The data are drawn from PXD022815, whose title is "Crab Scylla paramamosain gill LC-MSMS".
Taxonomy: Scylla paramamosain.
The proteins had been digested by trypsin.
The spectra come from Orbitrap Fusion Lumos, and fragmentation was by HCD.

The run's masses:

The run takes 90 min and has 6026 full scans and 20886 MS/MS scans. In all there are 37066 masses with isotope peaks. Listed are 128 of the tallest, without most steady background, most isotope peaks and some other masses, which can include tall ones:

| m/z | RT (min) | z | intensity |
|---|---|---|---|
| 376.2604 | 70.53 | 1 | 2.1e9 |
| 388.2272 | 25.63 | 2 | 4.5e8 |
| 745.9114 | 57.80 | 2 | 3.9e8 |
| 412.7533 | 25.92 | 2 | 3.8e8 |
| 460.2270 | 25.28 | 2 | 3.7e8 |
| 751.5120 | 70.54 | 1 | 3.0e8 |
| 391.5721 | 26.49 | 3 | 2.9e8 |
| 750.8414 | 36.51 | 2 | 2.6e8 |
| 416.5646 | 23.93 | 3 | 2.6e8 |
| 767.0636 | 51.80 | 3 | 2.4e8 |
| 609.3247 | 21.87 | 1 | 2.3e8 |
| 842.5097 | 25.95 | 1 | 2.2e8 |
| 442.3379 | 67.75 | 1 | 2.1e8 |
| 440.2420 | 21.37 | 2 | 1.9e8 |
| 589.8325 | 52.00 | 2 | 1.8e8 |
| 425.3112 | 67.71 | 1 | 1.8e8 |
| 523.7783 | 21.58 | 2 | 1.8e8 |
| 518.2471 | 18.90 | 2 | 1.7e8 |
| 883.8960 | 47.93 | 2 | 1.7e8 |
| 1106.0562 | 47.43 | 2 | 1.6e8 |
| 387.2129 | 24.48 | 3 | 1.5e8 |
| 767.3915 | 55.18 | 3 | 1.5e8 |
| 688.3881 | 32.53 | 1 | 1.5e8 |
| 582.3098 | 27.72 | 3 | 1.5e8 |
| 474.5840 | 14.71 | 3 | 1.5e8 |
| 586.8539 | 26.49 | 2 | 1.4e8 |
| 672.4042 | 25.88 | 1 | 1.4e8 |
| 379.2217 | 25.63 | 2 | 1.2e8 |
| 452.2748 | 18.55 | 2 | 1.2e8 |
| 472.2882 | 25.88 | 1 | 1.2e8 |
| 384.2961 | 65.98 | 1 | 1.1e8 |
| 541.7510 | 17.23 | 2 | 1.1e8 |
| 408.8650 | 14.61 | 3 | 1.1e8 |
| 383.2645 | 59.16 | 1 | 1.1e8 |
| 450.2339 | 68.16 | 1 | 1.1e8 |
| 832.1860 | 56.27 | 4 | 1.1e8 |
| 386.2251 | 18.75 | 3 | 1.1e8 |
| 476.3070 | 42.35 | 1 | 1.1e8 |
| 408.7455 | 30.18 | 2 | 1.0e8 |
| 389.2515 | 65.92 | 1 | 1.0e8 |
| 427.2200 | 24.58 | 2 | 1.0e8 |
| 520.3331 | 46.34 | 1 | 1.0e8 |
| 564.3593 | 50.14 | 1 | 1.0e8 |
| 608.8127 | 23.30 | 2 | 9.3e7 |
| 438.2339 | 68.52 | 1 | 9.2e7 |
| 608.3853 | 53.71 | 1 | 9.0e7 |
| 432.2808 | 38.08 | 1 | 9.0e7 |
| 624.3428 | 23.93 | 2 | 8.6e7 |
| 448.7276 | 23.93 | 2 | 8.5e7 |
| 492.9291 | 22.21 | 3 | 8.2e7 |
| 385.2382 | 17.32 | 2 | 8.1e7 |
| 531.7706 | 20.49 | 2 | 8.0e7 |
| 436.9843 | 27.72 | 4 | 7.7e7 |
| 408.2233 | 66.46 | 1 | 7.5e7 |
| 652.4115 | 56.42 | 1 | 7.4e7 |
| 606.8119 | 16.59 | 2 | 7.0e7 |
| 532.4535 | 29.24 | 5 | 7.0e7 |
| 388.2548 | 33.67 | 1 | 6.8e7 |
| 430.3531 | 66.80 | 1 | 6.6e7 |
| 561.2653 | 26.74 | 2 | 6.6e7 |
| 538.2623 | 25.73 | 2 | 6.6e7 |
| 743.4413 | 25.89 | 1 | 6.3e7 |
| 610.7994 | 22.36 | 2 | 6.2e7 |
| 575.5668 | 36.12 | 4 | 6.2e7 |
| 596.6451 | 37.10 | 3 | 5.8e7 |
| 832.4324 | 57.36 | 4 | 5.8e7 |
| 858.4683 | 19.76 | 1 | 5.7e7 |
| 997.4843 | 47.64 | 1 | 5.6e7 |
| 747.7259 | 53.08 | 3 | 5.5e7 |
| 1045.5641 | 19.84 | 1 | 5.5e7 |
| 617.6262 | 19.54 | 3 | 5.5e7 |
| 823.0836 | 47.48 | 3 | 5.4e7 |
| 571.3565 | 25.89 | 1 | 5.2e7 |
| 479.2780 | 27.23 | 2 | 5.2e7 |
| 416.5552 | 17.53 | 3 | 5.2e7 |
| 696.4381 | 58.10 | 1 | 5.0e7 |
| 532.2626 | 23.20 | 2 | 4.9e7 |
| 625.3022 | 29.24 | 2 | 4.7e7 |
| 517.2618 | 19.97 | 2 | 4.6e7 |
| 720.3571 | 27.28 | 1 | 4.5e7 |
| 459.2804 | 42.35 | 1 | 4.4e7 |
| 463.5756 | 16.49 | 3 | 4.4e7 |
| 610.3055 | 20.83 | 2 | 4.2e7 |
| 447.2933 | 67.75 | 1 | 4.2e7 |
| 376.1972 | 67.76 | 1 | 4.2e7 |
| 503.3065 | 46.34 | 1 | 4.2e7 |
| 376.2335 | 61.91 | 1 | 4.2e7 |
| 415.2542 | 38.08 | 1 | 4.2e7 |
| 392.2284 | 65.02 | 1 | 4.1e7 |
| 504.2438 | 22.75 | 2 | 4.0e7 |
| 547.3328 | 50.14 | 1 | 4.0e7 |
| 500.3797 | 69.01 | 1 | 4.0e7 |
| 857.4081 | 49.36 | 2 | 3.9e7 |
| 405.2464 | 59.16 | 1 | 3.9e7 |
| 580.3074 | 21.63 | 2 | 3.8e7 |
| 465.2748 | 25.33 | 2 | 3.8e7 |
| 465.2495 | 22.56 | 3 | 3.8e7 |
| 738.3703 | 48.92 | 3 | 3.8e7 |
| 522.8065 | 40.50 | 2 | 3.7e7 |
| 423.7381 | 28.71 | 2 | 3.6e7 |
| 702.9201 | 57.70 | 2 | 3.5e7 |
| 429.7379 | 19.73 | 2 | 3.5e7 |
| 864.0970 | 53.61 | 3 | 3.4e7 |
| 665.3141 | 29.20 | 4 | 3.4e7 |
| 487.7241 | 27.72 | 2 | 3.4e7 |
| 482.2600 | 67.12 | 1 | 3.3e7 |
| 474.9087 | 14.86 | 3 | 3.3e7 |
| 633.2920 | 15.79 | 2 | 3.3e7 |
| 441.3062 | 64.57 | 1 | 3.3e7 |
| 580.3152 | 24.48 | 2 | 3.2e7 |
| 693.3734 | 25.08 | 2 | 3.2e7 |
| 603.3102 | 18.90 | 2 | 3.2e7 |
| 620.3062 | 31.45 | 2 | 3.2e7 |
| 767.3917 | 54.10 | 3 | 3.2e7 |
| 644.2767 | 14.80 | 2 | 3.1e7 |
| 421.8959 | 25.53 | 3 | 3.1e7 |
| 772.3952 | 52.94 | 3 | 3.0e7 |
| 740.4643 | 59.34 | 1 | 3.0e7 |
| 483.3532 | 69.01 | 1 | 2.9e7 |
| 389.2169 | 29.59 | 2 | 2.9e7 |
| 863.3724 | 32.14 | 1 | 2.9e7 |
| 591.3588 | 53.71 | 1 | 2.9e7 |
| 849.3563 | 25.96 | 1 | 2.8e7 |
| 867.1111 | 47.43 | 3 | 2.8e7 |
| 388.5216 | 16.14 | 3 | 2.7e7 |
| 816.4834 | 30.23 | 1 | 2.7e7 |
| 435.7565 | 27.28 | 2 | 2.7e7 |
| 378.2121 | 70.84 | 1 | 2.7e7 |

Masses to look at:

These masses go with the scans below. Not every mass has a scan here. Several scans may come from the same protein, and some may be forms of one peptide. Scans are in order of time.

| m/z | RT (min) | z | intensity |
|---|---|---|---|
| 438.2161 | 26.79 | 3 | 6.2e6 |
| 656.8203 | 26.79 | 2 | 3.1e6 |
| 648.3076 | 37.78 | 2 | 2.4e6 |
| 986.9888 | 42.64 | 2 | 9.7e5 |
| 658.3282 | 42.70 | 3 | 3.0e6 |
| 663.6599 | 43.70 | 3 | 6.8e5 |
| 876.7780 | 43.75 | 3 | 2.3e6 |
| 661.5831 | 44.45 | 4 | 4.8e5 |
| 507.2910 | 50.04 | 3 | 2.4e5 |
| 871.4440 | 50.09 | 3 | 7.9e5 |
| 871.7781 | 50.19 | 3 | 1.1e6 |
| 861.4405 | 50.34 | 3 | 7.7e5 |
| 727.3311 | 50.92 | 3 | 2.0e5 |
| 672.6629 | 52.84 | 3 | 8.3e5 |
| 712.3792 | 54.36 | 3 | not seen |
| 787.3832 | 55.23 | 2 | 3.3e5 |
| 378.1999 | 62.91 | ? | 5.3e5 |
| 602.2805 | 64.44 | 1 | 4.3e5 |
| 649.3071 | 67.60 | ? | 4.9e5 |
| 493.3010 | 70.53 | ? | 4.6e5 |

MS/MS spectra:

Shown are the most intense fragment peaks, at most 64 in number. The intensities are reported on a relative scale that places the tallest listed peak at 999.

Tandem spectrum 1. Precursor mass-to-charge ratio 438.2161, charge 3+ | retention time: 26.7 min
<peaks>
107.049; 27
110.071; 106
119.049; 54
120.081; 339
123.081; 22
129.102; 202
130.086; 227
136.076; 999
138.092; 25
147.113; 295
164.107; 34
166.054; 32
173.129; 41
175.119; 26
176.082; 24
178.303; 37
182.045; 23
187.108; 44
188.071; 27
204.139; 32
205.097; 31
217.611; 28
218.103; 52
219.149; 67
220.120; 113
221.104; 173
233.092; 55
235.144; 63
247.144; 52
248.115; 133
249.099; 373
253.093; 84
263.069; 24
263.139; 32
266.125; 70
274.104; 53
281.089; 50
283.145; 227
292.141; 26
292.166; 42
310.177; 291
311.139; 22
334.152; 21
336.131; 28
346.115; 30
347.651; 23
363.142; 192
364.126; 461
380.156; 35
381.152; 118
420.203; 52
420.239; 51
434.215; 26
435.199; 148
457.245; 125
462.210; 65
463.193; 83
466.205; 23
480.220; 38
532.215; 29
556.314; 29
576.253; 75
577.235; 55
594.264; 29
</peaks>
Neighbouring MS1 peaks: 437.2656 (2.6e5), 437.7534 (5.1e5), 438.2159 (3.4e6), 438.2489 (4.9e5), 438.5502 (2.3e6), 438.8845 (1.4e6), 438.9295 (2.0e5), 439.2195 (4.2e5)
Identified fragments: 110.071 -> immonium H, 120.081 -> immonium F, 129.102 -> y1-18, 130.086 -> y1-17, 136.076 -> immonium Y, 147.113 -> y1, 219.149 -> int(VF-28), 235.144 -> int(YV-28), 247.144 -> int(VF), 248.115 -> b2-18, 249.099 -> b2-17, 253.093 -> int(HD), 263.139 -> int(YV), 266.125 -> b2, 283.145 -> int(FY-28), 292.166 -> y2-18, 310.177 -> y2, 311.139 -> int(FY), 363.142 -> b3-18, 364.126 -> b3-17, 381.152 -> b3, 457.245 -> y3, 462.210 -> b4-18, 463.193 -> b4-17, 466.205 -> int(HDVN), 480.220 -> b4, 556.314 -> y4, 576.253 -> b5-18, 577.235 -> b5-17, 594.264 -> b5
Likeliest peptide: QHDVNYVFYK - secure
Source protein: Cryptocyanin (O3P69_003805, A0AAW0UDB6)

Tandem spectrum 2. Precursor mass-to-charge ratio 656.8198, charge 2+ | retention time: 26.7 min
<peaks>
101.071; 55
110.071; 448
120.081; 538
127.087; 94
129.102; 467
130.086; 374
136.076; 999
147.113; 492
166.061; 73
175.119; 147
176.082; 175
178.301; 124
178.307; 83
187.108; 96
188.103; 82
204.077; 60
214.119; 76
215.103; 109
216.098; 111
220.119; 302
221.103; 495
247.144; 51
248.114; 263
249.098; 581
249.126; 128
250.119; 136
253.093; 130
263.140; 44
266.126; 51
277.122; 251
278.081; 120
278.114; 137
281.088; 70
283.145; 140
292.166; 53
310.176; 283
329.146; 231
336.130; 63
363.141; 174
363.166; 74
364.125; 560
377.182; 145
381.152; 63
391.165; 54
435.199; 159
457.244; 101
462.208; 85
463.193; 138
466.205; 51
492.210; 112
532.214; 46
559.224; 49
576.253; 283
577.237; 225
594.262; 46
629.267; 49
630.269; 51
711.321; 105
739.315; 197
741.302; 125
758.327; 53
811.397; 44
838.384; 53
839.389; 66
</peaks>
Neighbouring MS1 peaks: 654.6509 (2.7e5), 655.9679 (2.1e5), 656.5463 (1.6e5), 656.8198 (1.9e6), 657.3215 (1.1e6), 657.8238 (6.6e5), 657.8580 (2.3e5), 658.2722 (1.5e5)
The same neutral mass as scan 1, in a different charge state and at about the same time. Shared peaks include scan 1's b2, b3, b5, y1, y2 and y3.
Identified fragments: 101.071 -> a1, 110.071 -> immonium H, 120.081 -> immonium F, 129.102 -> y1-18, 130.086 -> y1-17, 136.076 -> immonium Y, 147.113 -> y1, 187.108 -> int(DV-28), 214.119 -> int(VN), 215.103 -> int(DV), 247.144 -> int(VF), 248.114 -> b2-18, 249.098 -> b2-17, 250.119 -> int(NY-28), 253.093 -> int(HD), 263.140 -> int(YV), 266.126 -> b2, 278.114 -> int(NY), 292.166 -> y2-18, 310.176 -> y2, 329.146 -> int(DVN), 363.141 -> b3-18, 364.125 -> b3-17, 377.182 -> int(VNY), 381.152 -> b3, 457.244 -> y3, 462.208 -> b4-18, 463.193 -> b4-17, 466.205 -> int(HDVN), 492.210 -> int(DVNY), 576.253 -> b5-18, 577.237 -> b5-17, 594.262 -> b5, 739.315 -> b6-18, 838.384 -> b7-18
Likeliest peptide: QHDVNYVFYK - secure
Source protein: Cryptocyanin (O3P69_003805, A0AAW0UDB6)

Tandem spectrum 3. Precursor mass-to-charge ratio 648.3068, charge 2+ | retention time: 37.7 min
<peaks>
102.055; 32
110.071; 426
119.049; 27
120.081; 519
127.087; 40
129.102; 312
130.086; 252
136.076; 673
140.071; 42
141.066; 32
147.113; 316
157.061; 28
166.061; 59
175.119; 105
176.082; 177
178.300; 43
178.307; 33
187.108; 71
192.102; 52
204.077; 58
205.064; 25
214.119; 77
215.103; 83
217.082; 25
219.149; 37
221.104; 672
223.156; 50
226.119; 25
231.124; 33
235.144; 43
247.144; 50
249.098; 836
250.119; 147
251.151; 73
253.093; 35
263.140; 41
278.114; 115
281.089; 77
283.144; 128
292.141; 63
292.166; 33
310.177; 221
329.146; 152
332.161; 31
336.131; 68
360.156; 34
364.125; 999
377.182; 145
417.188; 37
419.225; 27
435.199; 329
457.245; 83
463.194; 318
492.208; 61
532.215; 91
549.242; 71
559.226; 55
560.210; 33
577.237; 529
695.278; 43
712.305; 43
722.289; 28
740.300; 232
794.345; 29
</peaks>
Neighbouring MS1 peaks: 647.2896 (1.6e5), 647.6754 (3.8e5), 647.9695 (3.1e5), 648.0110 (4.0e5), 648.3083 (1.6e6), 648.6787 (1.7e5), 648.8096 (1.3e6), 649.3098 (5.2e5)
Compared with scan 2, the neutral mass is about 17.03 Da lighter. Shared peaks include that scan's y1, y2 and y3. Moved by the same mass: scan 2's b2 to 249.098, b3 to 364.125, b5 to 577.237.
Identified fragments: 110.071 -> immonium H, 120.081 -> immonium F, 129.102 -> y1-18, 130.086 -> y1-17, 136.076 -> immonium Y, 147.113 -> y1, 187.108 -> int(DV-28), 214.119 -> int(VN), 215.103 -> int(DV), 219.149 -> int(VF-28), 221.104 -> a2, 235.144 -> int(YV-28), 247.144 -> int(VF), 249.098 -> b2, 250.119 -> int(NY-28), 253.093 -> int(HD), 263.140 -> int(YV), 278.114 -> int(NY), 292.166 -> y2-18, 310.177 -> y2, 329.146 -> int(DVN), 336.131 -> a3, 364.125 -> b3, 377.182 -> int(VNY), 435.199 -> a4, 457.245 -> y3, 463.194 -> b4, 492.208 -> int(DVNY), 549.242 -> a5, 559.226 -> b5-18, 560.210 -> b5-17, 577.237 -> b5, 712.305 -> a6, 722.289 -> b6-18, 740.300 -> b6
Likeliest peptide: [Gln->pyro-Glu]-QHDVNYVFYK - secure
Source protein: Cryptocyanin (O3P69_003805, A0AAW0UDB6)

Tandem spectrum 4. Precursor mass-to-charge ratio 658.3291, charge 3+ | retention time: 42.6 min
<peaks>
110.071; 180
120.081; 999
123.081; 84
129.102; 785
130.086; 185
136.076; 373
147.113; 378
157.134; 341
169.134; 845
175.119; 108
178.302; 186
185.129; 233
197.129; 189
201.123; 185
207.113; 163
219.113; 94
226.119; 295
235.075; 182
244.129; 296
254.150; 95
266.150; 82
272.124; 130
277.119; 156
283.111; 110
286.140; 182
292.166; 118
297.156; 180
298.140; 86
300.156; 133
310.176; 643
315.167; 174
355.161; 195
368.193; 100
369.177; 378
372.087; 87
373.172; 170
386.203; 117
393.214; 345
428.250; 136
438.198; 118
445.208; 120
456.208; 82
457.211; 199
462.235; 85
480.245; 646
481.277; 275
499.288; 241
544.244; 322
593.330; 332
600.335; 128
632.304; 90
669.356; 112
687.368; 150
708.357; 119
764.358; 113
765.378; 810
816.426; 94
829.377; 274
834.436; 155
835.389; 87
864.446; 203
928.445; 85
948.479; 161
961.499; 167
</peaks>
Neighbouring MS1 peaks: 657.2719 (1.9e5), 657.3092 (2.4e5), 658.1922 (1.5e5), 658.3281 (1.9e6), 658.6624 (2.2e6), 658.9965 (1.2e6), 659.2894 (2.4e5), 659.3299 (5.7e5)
Identified fragments: 120.081 -> immonium F, 129.102 -> y1-18, 130.086 -> y1-17, 136.076 -> immonium Y, 147.113 -> y1, 157.134 -> a2, 185.129 -> b2, 254.150 -> int(PVG), 272.124 -> int(VGD), 286.140 -> int(GDI), 292.166 -> y2-18, 300.156 -> b3, 310.176 -> y2, 315.167 -> int(ADK), 368.193 -> int(NPVG), 369.177 -> int(PVGD), 373.172 -> int(GDIS), 386.203 -> int(ADKA), 393.214 -> y3-64, 428.250 -> b4, 456.208 -> y8-17^2+, 457.211 -> y3, 480.245 -> y4-64, 481.277 -> b5-18, 499.288 -> b5, 544.244 -> y4, 593.330 -> y5-64, 600.335 -> b6, 669.356 -> b7-18, 687.368 -> b7, 708.357 -> y6-64, 764.358 -> y14-18^2+, 765.378 -> y7-64, 816.426 -> b8-18, 829.377 -> y7, 834.436 -> b8, 864.446 -> y8-64, 928.445 -> y8, 948.479 -> b9, 961.499 -> y9-64
Likeliest peptide: LADKATSFNPVGDISM[Oxidation]YK - secure
Source protein: Cryptocyanin (O3P69_003805, A0AAW0UDB6)

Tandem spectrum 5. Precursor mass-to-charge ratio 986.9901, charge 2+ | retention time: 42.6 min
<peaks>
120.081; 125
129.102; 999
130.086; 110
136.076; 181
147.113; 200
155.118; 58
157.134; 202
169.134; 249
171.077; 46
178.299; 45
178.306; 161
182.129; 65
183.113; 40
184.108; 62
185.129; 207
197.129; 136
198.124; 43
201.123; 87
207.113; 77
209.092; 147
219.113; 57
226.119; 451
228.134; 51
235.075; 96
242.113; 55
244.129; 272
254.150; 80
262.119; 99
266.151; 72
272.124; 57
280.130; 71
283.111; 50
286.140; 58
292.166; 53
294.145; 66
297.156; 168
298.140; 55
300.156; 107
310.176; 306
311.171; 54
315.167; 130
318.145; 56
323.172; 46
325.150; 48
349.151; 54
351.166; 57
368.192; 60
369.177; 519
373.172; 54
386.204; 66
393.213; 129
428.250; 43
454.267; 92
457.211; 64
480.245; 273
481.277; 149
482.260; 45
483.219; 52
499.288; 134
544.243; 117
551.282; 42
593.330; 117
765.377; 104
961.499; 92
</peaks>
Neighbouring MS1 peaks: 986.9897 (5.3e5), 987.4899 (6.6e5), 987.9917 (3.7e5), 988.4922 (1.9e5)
The same neutral mass as scan 4, at another charge and at about the same time. The peaks in common include that scan's b2, b3, b4, b5, y1, y2, y3 and y4.
Identified fragments: 120.081 -> immonium F, 129.102 -> y1-18, 130.086 -> y1-17, 136.076 -> immonium Y, 147.113 -> y1, 157.134 -> a2, 185.129 -> b2, 254.150 -> int(PVG), 272.124 -> int(VGD), 286.140 -> int(GDI), 292.166 -> y2-18, 300.156 -> b3, 310.176 -> y2, 311.171 -> int(NPV), 315.167 -> int(ADK), 349.151 -> int(SFN), 368.192 -> int(NPVG), 369.177 -> int(PVGD), 373.172 -> int(GDIS), 386.204 -> int(ADKA), 393.213 -> y3-64, 428.250 -> b4, 457.211 -> y3, 480.245 -> y4-64, 481.277 -> b5-18, 482.260 -> b5-17, 499.288 -> b5, 544.243 -> y4, 593.330 -> y5-64, 765.377 -> y7-64, 961.499 -> y9-64
Likeliest peptide: LADKATSFNPVGDISM[Oxidation]YK - probable
Source protein: Cryptocyanin (O3P69_003805, A0AAW0UDB6)

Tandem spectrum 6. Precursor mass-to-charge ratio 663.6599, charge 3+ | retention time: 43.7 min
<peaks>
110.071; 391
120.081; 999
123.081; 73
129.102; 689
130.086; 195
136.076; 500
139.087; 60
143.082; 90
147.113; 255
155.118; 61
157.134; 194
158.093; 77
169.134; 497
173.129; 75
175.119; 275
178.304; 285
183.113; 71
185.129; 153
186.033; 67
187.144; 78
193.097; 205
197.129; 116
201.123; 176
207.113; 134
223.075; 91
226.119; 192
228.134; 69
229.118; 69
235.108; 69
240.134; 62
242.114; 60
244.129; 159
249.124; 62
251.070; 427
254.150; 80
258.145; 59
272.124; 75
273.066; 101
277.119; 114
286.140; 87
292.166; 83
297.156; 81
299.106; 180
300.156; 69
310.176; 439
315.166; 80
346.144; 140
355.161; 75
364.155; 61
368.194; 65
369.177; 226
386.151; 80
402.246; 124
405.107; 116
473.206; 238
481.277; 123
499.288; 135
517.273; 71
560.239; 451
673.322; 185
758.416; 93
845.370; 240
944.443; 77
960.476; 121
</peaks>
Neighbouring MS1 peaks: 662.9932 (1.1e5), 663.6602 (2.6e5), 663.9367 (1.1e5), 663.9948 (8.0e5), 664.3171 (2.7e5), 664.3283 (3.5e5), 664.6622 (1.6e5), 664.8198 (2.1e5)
Compared with scan 5, the neutral mass is about 15.99 Da heavier. The peaks in common include that scan's b2, b3, b5, y1 and y2. Moved by the same mass: that scan's y3 to 473.206, y4 to 560.239.
Identified fragments: 120.081 -> immonium F, 129.102 -> y1-18, 130.086 -> y1-17, 136.076 -> immonium Y, 147.113 -> y1, 157.134 -> a2, 185.129 -> b2, 254.150 -> int(PVG), 272.124 -> int(VGD), 286.140 -> int(GDI), 292.166 -> y2-18, 300.156 -> b3, 310.176 -> y2, 315.166 -> int(ADK), 346.144 -> int(ISM[Dioxidation]-18), 364.155 -> int(ISM[Dioxidation]), 368.194 -> int(NPVG), 369.177 -> int(PVGD), 473.206 -> y3, 481.277 -> b5-18, 499.288 -> b5, 560.239 -> y4, 673.322 -> y5, 845.370 -> y7, 944.443 -> y8
Likeliest peptide: LADKATSFNPVGDISM[Dioxidation]YK - probable
Source protein: Cryptocyanin (O3P69_003805, A0AAW0UDB6)

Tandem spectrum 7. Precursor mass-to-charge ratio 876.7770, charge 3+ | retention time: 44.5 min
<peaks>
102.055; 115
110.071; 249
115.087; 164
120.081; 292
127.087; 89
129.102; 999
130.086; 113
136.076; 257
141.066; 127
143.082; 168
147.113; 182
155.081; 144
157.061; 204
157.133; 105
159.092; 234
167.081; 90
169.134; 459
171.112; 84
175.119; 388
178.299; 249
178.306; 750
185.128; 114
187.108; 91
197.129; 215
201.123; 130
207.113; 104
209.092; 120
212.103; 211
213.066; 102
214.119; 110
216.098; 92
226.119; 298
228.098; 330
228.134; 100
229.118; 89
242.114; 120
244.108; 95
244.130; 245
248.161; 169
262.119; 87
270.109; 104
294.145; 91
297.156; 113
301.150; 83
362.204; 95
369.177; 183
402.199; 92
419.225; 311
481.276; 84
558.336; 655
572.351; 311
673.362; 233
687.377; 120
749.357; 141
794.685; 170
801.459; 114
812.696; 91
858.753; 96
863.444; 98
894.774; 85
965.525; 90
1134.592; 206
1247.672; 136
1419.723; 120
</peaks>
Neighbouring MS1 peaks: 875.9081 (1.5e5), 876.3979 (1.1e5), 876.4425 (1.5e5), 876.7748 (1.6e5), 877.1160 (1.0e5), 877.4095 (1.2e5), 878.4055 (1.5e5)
Identified fragments: 120.081 -> immonium F, 136.076 -> immonium Y, 157.133 -> a2, 175.119 -> y1, 185.128 -> b2, 481.276 -> b5-18, 558.336 -> y6, 673.362 -> y7, 801.459 -> y8, 1134.592 -> y11-64, 1247.672 -> y12-64, 1419.723 -> y14-64
Likeliest peptide: LADKATSFNPVGDISM[Oxidation]YKDGGVAVR via the M+1 peak - probable or LADKATSFNP[Oxidation]VGDISMYKDGGVAVR via the M+1 peak - outside chance
Source protein: Cryptocyanin (O3P69_003805, A0AAW0UDB6)

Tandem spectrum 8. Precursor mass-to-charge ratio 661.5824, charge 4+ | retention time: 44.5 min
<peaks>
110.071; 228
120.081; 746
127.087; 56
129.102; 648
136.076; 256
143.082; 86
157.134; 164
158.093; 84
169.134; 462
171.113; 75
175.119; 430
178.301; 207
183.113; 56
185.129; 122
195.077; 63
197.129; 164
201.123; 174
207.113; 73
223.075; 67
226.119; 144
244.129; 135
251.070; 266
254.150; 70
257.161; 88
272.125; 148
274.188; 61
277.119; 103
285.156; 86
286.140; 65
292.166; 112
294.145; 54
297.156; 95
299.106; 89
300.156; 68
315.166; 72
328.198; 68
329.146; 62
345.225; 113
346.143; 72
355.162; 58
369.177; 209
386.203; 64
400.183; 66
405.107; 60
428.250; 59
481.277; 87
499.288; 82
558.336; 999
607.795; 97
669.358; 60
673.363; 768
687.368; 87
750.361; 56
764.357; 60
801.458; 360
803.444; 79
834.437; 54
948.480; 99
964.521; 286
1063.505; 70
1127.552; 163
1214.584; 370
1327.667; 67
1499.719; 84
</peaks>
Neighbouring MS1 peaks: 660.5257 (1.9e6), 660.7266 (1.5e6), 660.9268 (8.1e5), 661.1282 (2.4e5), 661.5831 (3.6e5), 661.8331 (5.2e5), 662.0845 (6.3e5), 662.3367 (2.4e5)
Against scan 6, this peptide measures about 654.34 Da heavier. The peaks in common include scan 6's b2, b3 and b5. Shifted by that mass: scan 6's y1 to 801.458 (y8 here), y2 to 964.521 (y9 here), y3 to 1127.552 (y10 here), y4 to 1214.584 (y11 here), y5 to 1327.667 (y12 here).
Identified fragments: 120.081 -> immonium F, 136.076 -> immonium Y, 157.134 -> a2, 158.093 -> y1-17, 169.134 -> int(PV-28), 171.113 -> int(VA), 175.119 -> y1, 183.113 -> int(IS-18), 185.129 -> b2, 197.129 -> int(PV), 201.123 -> int(IS), 223.075 -> int(SM[Dioxidation]-28), 244.129 -> int(DK), 251.070 -> int(SM[Dioxidation]), 254.150 -> int(PVG), 257.161 -> y2-17, 272.125 -> int(VGD), 274.188 -> y2, 285.156 -> int(GGVA), 286.140 -> int(GDI), 292.166 -> int(YK), 300.156 -> b3, 315.166 -> int(ADK), 328.198 -> y3-17, 329.146 -> int(DGGV), 345.225 -> y3, 369.177 -> int(PVGD), 386.203 -> int(ADKA), 428.250 -> b4, 481.277 -> b5-18, 499.288 -> b5, 558.336 -> y6, 607.795 -> y11^2+, 669.358 -> b7-18, 673.363 -> y7, 687.368 -> b7, 750.361 -> y14^2+, 801.458 -> y8, 834.437 -> b8, 948.480 -> b9, 964.521 -> y9, 1127.552 -> y10, 1214.584 -> y11, 1327.667 -> y12, 1499.719 -> y14
Likeliest peptide: LADKATSFNPVGDISM[Dioxidation]YKDGGVAVR - probable
Source protein: Cryptocyanin (O3P69_003805, A0AAW0UDB6)

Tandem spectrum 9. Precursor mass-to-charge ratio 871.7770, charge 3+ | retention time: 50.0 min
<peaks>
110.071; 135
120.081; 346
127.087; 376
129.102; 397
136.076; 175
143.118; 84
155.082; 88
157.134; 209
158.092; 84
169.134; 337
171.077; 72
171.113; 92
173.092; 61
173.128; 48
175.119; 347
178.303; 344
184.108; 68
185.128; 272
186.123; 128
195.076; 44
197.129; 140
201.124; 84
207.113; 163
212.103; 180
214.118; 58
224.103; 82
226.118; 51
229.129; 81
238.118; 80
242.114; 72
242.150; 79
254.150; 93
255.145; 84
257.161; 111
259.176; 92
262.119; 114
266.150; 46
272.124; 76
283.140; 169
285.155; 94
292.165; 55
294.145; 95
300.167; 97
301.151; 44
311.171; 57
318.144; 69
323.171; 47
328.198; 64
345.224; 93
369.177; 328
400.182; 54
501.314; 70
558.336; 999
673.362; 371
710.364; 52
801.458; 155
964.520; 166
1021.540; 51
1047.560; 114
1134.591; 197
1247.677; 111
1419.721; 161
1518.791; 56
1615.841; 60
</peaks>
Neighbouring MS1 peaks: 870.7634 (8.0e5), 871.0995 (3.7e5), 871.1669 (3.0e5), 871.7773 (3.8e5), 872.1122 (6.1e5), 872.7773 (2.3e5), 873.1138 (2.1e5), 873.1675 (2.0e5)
Identified fragments: 120.081 -> immonium F, 136.076 -> immonium Y, 157.134 -> a2, 158.092 -> y1-17, 175.119 -> y1, 185.128 -> b2, 214.118 -> int(GGV), 254.150 -> int(PVG), 257.161 -> y2-17, 272.124 -> int(VGD), 285.155 -> int(GGVA), 301.151 -> int(KDG), 311.171 -> int(NPV), 328.198 -> y3-17, 345.224 -> y3, 369.177 -> int(PVGD), 501.314 -> y5, 558.336 -> y6, 673.362 -> y7, 801.458 -> y8, 964.520 -> y9
Likeliest peptide: LADKATSFNPVGDISMYKDGGVAVR via the M+2 peak - favoured or LADKATSFN[Deamidated]PVGDISMYKDGGVAVR via the M+1 peak - outside chance
Source protein: Cryptocyanin (O3P69_003805, A0AAW0UDB6)

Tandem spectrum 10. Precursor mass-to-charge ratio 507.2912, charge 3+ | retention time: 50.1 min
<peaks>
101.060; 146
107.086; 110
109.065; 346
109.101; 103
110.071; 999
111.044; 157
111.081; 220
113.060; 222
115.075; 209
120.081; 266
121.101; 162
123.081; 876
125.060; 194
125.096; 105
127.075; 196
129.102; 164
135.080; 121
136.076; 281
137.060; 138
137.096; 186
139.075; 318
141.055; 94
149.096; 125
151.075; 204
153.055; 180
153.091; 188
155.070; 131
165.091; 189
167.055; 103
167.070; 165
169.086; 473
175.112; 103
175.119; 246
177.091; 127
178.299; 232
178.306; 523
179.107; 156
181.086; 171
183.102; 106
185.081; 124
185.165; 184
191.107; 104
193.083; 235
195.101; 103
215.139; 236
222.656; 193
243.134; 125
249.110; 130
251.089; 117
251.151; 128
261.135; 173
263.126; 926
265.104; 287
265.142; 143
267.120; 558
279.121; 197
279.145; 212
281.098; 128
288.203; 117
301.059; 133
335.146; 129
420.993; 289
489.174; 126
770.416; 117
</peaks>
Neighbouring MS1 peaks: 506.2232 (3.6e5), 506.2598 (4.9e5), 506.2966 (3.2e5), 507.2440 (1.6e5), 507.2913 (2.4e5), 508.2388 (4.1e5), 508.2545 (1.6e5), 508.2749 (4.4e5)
Identified fragments: 110.071 -> immonium H, 175.119 -> y1, 222.656 -> y3^2+, 251.151 -> a2, 279.145 -> b2, 288.203 -> y2, 770.416 -> y6-17
Likeliest peptide: [Formyl]-IHEIVLVEDRIR - outside chance
Source protein: a variant or close relative of Cryptocyanin (O3P69_003805, A0AAW0UDB6), if the peptide is right

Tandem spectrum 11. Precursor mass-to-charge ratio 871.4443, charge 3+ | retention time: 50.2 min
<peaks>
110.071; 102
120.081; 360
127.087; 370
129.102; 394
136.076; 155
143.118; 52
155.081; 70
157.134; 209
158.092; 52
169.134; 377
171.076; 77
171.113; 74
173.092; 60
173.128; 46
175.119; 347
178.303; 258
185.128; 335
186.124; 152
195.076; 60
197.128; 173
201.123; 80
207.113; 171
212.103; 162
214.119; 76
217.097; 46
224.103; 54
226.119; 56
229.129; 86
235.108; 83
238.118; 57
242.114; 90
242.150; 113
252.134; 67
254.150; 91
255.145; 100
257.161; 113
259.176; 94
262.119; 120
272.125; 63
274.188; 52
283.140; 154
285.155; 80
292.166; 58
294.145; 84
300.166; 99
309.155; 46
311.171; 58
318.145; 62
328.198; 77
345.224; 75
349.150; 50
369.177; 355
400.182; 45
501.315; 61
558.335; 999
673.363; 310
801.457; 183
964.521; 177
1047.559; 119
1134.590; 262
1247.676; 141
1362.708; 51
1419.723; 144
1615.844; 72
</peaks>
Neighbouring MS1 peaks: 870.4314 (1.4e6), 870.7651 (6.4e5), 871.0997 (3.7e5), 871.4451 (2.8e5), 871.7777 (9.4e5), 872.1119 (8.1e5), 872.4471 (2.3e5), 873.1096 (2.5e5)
Identified fragments: 120.081 -> immonium F, 136.076 -> immonium Y, 157.134 -> a2, 158.092 -> y1-17, 175.119 -> y1, 185.128 -> b2, 214.119 -> int(GGV), 254.150 -> int(PVG), 257.161 -> y2-17, 272.125 -> int(VGD), 274.188 -> y2, 285.155 -> int(GGVA), 311.171 -> int(NPV), 328.198 -> y3-17, 345.224 -> y3, 349.150 -> int(SFN), 369.177 -> int(PVGD), 501.315 -> y5, 558.335 -> y6, 673.363 -> y7, 801.457 -> y8, 964.521 -> y9
Likeliest peptide: LADKATSFNPVGDISMYKDGGVAVR via the M+1 peak - probable
Source protein: Cryptocyanin (O3P69_003805, A0AAW0UDB6)

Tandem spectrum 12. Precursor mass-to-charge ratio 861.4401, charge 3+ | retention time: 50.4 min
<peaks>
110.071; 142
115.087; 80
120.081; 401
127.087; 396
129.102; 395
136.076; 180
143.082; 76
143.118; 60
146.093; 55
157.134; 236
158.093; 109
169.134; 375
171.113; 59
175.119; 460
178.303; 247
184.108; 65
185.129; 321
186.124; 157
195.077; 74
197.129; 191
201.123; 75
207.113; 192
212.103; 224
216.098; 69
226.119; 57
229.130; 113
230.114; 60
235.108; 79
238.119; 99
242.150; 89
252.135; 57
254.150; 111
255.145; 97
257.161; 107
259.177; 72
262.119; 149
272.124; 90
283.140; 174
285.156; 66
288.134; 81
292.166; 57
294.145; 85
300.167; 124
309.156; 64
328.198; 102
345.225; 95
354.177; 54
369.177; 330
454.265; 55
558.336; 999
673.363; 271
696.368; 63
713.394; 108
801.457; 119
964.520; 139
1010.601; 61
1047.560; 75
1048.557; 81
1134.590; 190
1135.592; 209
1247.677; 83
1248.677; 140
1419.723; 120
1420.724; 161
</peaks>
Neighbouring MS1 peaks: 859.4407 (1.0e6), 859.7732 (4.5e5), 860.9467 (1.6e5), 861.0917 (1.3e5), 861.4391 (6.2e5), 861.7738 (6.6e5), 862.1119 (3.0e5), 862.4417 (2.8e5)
Identified fragments: 120.081 -> immonium F, 136.076 -> immonium Y, 157.134 -> a2, 158.093 -> y1-17, 175.119 -> y1, 185.129 -> b2, 212.103 -> int(AAS-18), 230.114 -> int(AAS), 242.150 -> b3, 254.150 -> int(PVG), 257.161 -> y2-17, 272.124 -> int(VGD), 285.156 -> int(GGVA), 300.167 -> int(AGK[Carbamyl]), 328.198 -> y3-17, 345.225 -> y3, 369.177 -> int(PVGD), 558.336 -> y6, 673.363 -> y7, 801.457 -> y8, 964.520 -> y9, 1047.560 -> y10-64, 1048.557 -> y10-64 M+1, 1134.590 -> y11-64, 1135.592 -> y11-64 M+1, 1247.677 -> y12-64, 1419.723 -> y14-64, 1420.724 -> y14-64 M+1
Likeliest peptide: LAGK[Carbamyl]AASFNPVGDISM[Oxidation]YKDGGVAVR - uncertain
Source protein: a variant or close relative of Cryptocyanin (O3P69_003805, A0AAW0UDB6), if the peptide is right

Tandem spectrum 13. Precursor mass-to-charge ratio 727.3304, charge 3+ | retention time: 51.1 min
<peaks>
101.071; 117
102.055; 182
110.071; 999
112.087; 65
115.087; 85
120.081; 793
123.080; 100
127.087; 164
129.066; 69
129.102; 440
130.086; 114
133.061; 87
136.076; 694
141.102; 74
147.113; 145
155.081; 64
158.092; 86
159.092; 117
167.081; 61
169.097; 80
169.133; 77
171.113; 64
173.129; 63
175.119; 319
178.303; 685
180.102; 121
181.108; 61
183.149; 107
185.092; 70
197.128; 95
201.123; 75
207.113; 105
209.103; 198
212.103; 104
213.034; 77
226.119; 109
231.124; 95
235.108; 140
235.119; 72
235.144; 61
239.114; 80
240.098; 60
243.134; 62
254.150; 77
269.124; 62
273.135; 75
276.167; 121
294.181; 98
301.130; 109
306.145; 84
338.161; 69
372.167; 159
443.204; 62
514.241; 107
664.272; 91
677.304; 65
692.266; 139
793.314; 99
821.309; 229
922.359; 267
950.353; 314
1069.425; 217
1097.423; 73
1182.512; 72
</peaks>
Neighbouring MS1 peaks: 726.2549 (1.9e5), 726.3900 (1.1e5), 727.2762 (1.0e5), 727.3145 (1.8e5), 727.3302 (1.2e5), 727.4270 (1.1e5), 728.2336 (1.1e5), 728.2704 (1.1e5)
Identified fragments: 102.055 -> a1, 110.071 -> immonium H, 112.087 -> immonium R-17, 120.081 -> immonium F, 129.102 -> y1-18, 130.086 -> y1-17, 136.076 -> immonium Y, 147.113 -> y1, 269.124 -> b2-17, 294.181 -> y2, 306.145 -> int(YAA), 372.167 -> int(AYH), 443.204 -> int(AAYH), 664.272 -> a5, 692.266 -> b5, 793.314 -> a6, 821.309 -> b6, 922.359 -> a7, 950.353 -> b7, 1069.425 -> a8, 1097.423 -> b8
Likeliest peptide: ERM[Dioxidation]NEEEFIYAAYHAFK - outside chance
Source protein: a variant or close relative of Cryptocyanin (O3P69_003805, A0AAW0UDB6), if the peptide is right

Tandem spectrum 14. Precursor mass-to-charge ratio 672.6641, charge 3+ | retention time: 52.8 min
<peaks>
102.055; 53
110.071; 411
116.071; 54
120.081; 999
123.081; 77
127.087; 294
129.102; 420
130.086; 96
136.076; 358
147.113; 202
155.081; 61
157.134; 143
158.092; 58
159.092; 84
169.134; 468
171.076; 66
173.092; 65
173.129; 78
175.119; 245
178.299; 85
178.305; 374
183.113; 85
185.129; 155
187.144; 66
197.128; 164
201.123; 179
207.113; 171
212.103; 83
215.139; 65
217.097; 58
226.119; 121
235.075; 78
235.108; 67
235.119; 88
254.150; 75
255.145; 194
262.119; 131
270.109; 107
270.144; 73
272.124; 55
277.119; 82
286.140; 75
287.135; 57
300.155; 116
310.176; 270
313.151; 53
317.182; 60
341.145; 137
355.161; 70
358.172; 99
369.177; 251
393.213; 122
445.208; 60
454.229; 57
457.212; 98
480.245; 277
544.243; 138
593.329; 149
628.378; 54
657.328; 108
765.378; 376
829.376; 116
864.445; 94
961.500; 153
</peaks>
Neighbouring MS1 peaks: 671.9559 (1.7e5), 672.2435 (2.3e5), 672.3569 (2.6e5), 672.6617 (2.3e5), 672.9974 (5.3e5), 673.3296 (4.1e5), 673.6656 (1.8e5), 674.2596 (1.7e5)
Identified fragments: no ion series assigned
Likeliest peptide: no reliable match

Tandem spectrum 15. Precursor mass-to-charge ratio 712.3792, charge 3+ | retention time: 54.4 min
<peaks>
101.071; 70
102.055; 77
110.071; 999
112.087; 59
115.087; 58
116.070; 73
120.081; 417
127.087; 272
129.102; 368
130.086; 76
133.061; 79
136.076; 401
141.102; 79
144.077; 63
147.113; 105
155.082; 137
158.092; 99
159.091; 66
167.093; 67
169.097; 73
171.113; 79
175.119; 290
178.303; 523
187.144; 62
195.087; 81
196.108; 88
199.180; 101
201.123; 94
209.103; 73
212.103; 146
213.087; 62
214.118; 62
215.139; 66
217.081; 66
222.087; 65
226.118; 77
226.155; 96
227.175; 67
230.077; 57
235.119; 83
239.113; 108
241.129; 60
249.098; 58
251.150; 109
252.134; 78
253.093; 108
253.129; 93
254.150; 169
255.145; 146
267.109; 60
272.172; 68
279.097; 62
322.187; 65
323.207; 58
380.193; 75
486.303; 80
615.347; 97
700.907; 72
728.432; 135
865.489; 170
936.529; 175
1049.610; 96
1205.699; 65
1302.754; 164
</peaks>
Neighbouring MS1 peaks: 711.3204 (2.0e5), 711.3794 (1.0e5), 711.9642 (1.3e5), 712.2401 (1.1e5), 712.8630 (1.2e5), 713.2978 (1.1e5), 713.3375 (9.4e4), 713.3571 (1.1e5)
Identified fragments: 102.055 -> immonium E, 110.071 -> immonium H, 112.087 -> immonium R-17, 136.076 -> immonium Y, 158.092 -> y1-17, 175.119 -> y1, 252.134 -> int(PPG), 254.150 -> int(PGV), 255.145 -> y2-17, 272.172 -> y2, 322.187 -> int(LAH), 380.193 -> int(HLE), 486.303 -> y4, 615.347 -> y5, 728.432 -> y6, 865.489 -> y7, 936.529 -> y8, 1049.610 -> y9, 1205.699 -> y11, 1302.754 -> y12
Likeliest peptide: NNKYDTPPGVLAHLETLPR - secure
Source protein: a variant or close relative of Cryptocyanin (O3P69_003805, A0AAW0UDB6)

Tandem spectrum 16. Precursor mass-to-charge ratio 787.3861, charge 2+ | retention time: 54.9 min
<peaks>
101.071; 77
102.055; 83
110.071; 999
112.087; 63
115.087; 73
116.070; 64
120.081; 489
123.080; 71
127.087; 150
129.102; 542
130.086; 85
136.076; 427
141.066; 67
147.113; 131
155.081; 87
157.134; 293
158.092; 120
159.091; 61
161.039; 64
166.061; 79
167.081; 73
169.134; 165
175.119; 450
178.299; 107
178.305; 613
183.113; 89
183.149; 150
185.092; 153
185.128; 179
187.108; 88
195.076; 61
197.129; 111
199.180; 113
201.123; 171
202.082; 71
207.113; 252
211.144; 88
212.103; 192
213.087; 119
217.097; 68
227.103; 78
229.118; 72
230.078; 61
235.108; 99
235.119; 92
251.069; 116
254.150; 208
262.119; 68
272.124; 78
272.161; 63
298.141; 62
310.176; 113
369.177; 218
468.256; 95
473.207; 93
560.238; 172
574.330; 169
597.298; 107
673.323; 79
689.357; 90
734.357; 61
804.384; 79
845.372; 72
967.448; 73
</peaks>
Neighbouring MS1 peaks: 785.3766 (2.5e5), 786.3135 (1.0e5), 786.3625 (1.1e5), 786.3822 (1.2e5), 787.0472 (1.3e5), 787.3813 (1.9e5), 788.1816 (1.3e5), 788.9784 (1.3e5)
Identified fragments: 120.081 -> immonium F, 129.102 -> y1-18, 130.086 -> y1-17, 136.076 -> immonium Y, 147.113 -> y1, 157.134 -> a2, 185.128 -> b2, 254.150 -> b3-18, 272.124 -> int(VGD), 272.161 -> b3, 310.176 -> y2, 369.177 -> int(PVGD), 473.207 -> y3, 560.238 -> y4, 673.323 -> y5, 845.372 -> y7
Likeliest peptide: AISFNPVGDISM[Dioxidation]YK - probable
Source protein: a variant or close relative of Cryptocyanin (O3P69_003805, A0AAW0UDB6)

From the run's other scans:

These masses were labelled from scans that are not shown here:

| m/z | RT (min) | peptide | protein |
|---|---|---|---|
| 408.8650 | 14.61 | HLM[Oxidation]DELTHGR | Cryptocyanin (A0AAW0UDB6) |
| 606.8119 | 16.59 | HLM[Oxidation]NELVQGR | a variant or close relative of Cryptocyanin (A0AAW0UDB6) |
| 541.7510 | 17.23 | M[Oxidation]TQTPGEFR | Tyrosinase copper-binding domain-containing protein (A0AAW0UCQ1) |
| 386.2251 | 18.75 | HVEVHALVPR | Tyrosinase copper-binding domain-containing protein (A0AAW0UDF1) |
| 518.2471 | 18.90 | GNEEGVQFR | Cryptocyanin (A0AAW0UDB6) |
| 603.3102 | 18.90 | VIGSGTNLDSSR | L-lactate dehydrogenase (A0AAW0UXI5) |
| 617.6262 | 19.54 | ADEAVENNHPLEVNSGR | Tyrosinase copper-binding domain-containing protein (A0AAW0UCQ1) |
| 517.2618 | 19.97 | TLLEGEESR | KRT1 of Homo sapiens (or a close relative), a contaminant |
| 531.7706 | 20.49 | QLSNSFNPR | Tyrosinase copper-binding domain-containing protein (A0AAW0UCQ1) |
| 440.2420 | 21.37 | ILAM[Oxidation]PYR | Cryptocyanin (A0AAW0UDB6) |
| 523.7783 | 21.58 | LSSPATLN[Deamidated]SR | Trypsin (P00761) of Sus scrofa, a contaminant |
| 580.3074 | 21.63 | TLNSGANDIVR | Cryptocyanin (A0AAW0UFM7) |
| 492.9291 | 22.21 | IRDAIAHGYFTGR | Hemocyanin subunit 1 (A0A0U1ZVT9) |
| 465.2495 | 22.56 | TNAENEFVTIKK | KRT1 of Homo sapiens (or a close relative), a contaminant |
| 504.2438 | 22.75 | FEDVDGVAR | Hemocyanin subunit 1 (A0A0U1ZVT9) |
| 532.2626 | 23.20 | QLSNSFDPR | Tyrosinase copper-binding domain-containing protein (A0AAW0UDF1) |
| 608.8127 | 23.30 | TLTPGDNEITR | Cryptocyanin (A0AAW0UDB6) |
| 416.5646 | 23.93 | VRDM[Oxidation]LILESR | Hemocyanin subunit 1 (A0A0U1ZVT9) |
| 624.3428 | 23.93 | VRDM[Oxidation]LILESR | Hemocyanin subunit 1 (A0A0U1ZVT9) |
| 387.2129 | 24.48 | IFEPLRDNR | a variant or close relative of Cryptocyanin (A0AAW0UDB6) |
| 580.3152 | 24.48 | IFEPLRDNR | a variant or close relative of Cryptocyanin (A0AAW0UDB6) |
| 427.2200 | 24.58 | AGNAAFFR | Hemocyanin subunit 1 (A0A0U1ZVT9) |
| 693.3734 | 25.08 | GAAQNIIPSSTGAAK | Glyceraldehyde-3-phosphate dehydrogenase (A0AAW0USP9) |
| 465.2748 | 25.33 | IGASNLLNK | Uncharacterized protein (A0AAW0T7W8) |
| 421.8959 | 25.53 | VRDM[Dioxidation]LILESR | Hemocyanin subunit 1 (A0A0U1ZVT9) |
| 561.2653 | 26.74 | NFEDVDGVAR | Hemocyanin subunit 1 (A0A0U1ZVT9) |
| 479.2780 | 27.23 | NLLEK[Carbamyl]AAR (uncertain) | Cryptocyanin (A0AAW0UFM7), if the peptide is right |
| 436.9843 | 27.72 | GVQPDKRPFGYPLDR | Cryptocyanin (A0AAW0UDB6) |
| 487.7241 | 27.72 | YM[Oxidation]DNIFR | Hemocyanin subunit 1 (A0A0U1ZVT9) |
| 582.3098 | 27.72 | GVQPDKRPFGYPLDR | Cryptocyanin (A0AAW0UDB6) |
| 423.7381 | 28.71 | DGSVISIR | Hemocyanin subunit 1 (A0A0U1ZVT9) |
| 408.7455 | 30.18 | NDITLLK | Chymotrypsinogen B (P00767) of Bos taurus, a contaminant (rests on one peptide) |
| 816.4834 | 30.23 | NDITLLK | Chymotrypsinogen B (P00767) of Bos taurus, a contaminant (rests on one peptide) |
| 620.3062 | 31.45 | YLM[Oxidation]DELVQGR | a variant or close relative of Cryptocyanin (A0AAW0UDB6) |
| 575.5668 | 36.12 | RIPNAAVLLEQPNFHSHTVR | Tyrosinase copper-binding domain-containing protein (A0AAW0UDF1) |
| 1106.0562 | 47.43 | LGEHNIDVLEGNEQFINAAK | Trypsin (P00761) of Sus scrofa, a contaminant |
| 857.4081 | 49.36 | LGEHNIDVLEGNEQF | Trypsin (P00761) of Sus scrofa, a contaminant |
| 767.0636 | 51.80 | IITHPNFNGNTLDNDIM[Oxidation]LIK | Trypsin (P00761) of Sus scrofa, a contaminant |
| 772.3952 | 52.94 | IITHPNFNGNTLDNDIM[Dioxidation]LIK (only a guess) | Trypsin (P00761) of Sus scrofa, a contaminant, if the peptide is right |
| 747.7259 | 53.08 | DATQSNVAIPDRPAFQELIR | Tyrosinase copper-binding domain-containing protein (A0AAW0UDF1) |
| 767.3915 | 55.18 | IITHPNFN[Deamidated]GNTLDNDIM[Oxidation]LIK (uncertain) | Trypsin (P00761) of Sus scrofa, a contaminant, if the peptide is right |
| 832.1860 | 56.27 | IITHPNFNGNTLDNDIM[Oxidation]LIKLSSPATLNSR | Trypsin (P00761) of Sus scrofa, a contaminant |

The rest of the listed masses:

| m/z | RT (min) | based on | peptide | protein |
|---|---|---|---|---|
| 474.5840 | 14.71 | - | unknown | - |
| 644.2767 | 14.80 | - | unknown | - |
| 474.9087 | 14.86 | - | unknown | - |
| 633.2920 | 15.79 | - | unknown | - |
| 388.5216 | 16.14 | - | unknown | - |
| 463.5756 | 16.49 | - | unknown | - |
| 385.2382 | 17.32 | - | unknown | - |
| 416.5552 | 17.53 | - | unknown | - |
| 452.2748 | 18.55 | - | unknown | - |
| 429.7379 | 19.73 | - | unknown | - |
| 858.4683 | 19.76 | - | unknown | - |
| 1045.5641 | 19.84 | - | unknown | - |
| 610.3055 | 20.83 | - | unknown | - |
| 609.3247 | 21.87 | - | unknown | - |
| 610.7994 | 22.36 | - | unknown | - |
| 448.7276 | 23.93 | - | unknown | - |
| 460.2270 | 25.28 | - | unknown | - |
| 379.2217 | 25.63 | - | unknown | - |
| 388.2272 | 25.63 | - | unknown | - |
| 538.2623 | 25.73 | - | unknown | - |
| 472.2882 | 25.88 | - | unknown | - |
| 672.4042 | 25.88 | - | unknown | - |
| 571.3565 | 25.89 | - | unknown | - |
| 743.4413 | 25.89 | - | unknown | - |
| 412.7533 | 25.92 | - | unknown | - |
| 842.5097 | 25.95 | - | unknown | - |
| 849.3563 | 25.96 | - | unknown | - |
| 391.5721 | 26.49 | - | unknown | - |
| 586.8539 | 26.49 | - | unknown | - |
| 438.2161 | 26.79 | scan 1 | QHDVNYVFYK | Cryptocyanin (A0AAW0UDB6) |
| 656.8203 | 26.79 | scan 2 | QHDVNYVFYK | Cryptocyanin (A0AAW0UDB6) |
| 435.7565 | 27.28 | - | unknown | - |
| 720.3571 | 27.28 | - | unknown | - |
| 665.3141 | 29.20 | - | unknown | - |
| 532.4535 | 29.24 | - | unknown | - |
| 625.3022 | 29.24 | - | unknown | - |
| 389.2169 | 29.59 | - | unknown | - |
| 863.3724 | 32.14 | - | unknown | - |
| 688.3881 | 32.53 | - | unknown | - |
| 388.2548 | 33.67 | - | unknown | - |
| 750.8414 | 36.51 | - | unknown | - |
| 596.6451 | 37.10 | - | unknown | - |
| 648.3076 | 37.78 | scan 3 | [Gln->pyro-Glu]-QHDVNYVFYK | Cryptocyanin (A0AAW0UDB6) |
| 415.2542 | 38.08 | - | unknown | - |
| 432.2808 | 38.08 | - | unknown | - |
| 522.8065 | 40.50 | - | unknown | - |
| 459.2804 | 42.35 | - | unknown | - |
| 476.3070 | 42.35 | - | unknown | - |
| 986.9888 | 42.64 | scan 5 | LADKATSFNPVGDISM[Oxidation]YK | Cryptocyanin (A0AAW0UDB6) |
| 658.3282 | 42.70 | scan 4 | LADKATSFNPVGDISM[Oxidation]YK | Cryptocyanin (A0AAW0UDB6) |
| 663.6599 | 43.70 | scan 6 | LADKATSFNPVGDISM[Dioxidation]YK | Cryptocyanin (A0AAW0UDB6) |
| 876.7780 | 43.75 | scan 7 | LADKATSFNPVGDISM[Oxidation]YKDGGVAVR via the M+1 peak (site uncertain) | Cryptocyanin (A0AAW0UDB6) |
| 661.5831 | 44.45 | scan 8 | LADKATSFNPVGDISM[Dioxidation]YKDGGVAVR | Cryptocyanin (A0AAW0UDB6) |
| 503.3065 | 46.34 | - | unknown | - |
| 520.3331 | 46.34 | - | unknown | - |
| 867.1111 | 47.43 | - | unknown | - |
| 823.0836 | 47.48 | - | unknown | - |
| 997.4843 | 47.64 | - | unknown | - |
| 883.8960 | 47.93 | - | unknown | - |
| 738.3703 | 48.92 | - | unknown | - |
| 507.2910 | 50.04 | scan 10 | [Formyl]-IHEIVLVEDRIR (only a guess) | a variant or close relative of Cryptocyanin (A0AAW0UDB6), if the peptide is right |
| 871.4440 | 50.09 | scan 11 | LADKATSFNPVGDISMYKDGGVAVR via the M+1 peak | Cryptocyanin (A0AAW0UDB6) |
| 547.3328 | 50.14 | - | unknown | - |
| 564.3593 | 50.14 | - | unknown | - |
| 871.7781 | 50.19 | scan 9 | LADKATSFNPVGDISMYKDGGVAVR via the M+2 peak (uncertain) | Cryptocyanin (A0AAW0UDB6) |
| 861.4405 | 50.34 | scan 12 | LAGK[Carbamyl]AASFNPVGDISM[Oxidation]YKDGGVAVR (only a guess) | a variant or close relative of Cryptocyanin (A0AAW0UDB6), if the peptide is right |
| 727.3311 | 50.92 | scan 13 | ERM[Dioxidation]NEEEFIYAAYHAFK (only a guess) | a variant or close relative of Cryptocyanin (A0AAW0UDB6), if the peptide is right |
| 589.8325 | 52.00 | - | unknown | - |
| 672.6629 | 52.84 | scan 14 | unknown | - |
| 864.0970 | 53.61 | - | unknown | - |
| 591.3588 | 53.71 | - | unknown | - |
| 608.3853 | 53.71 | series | probably a PEG-type polymer or detergent, in a series 44.026 Da apart in neutral mass | - |
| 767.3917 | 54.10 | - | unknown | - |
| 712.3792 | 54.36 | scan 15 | NNKYDTPPGVLAHLETLPR | a variant or close relative of Cryptocyanin (A0AAW0UDB6) |
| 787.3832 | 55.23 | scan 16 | AISFNPVGDISM[Dioxidation]YK | a variant or close relative of Cryptocyanin (A0AAW0UDB6) |
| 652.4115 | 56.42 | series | probably a PEG-type polymer or detergent, in a series 44.026 Da apart in neutral mass | - |
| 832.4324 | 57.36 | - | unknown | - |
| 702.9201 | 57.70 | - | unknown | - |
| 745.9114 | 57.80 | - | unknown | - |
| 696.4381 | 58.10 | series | probably a PEG-type polymer or detergent, in a series 44.026 Da apart in neutral mass | - |
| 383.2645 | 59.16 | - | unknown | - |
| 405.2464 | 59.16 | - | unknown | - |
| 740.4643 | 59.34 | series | probably a PEG-type polymer or detergent, in a series 44.026 Da apart in neutral mass | - |
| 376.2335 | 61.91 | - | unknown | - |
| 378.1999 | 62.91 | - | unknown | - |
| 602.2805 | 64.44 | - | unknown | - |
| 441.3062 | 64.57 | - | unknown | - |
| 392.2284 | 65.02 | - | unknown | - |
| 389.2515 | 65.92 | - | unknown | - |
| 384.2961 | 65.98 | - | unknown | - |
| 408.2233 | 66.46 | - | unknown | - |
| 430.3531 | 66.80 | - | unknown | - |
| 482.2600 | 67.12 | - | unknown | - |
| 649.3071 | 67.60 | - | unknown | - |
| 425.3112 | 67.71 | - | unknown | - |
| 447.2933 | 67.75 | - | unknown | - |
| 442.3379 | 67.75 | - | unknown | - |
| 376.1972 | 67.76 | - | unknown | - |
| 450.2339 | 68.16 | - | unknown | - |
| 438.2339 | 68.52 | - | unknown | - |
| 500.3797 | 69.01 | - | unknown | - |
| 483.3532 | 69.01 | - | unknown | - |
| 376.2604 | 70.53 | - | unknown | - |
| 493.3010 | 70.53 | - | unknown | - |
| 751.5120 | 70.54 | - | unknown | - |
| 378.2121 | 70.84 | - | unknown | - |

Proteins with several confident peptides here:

- Scans 1, 2, 3, 4, 5, 6, 7, 8, 9, 11, 15 and 16: 5 peptides of Cryptocyanin (O3P69_003805, A0AAW0UDB6) or of its close relatives. Scans 10, 12 and 13 may belong here too.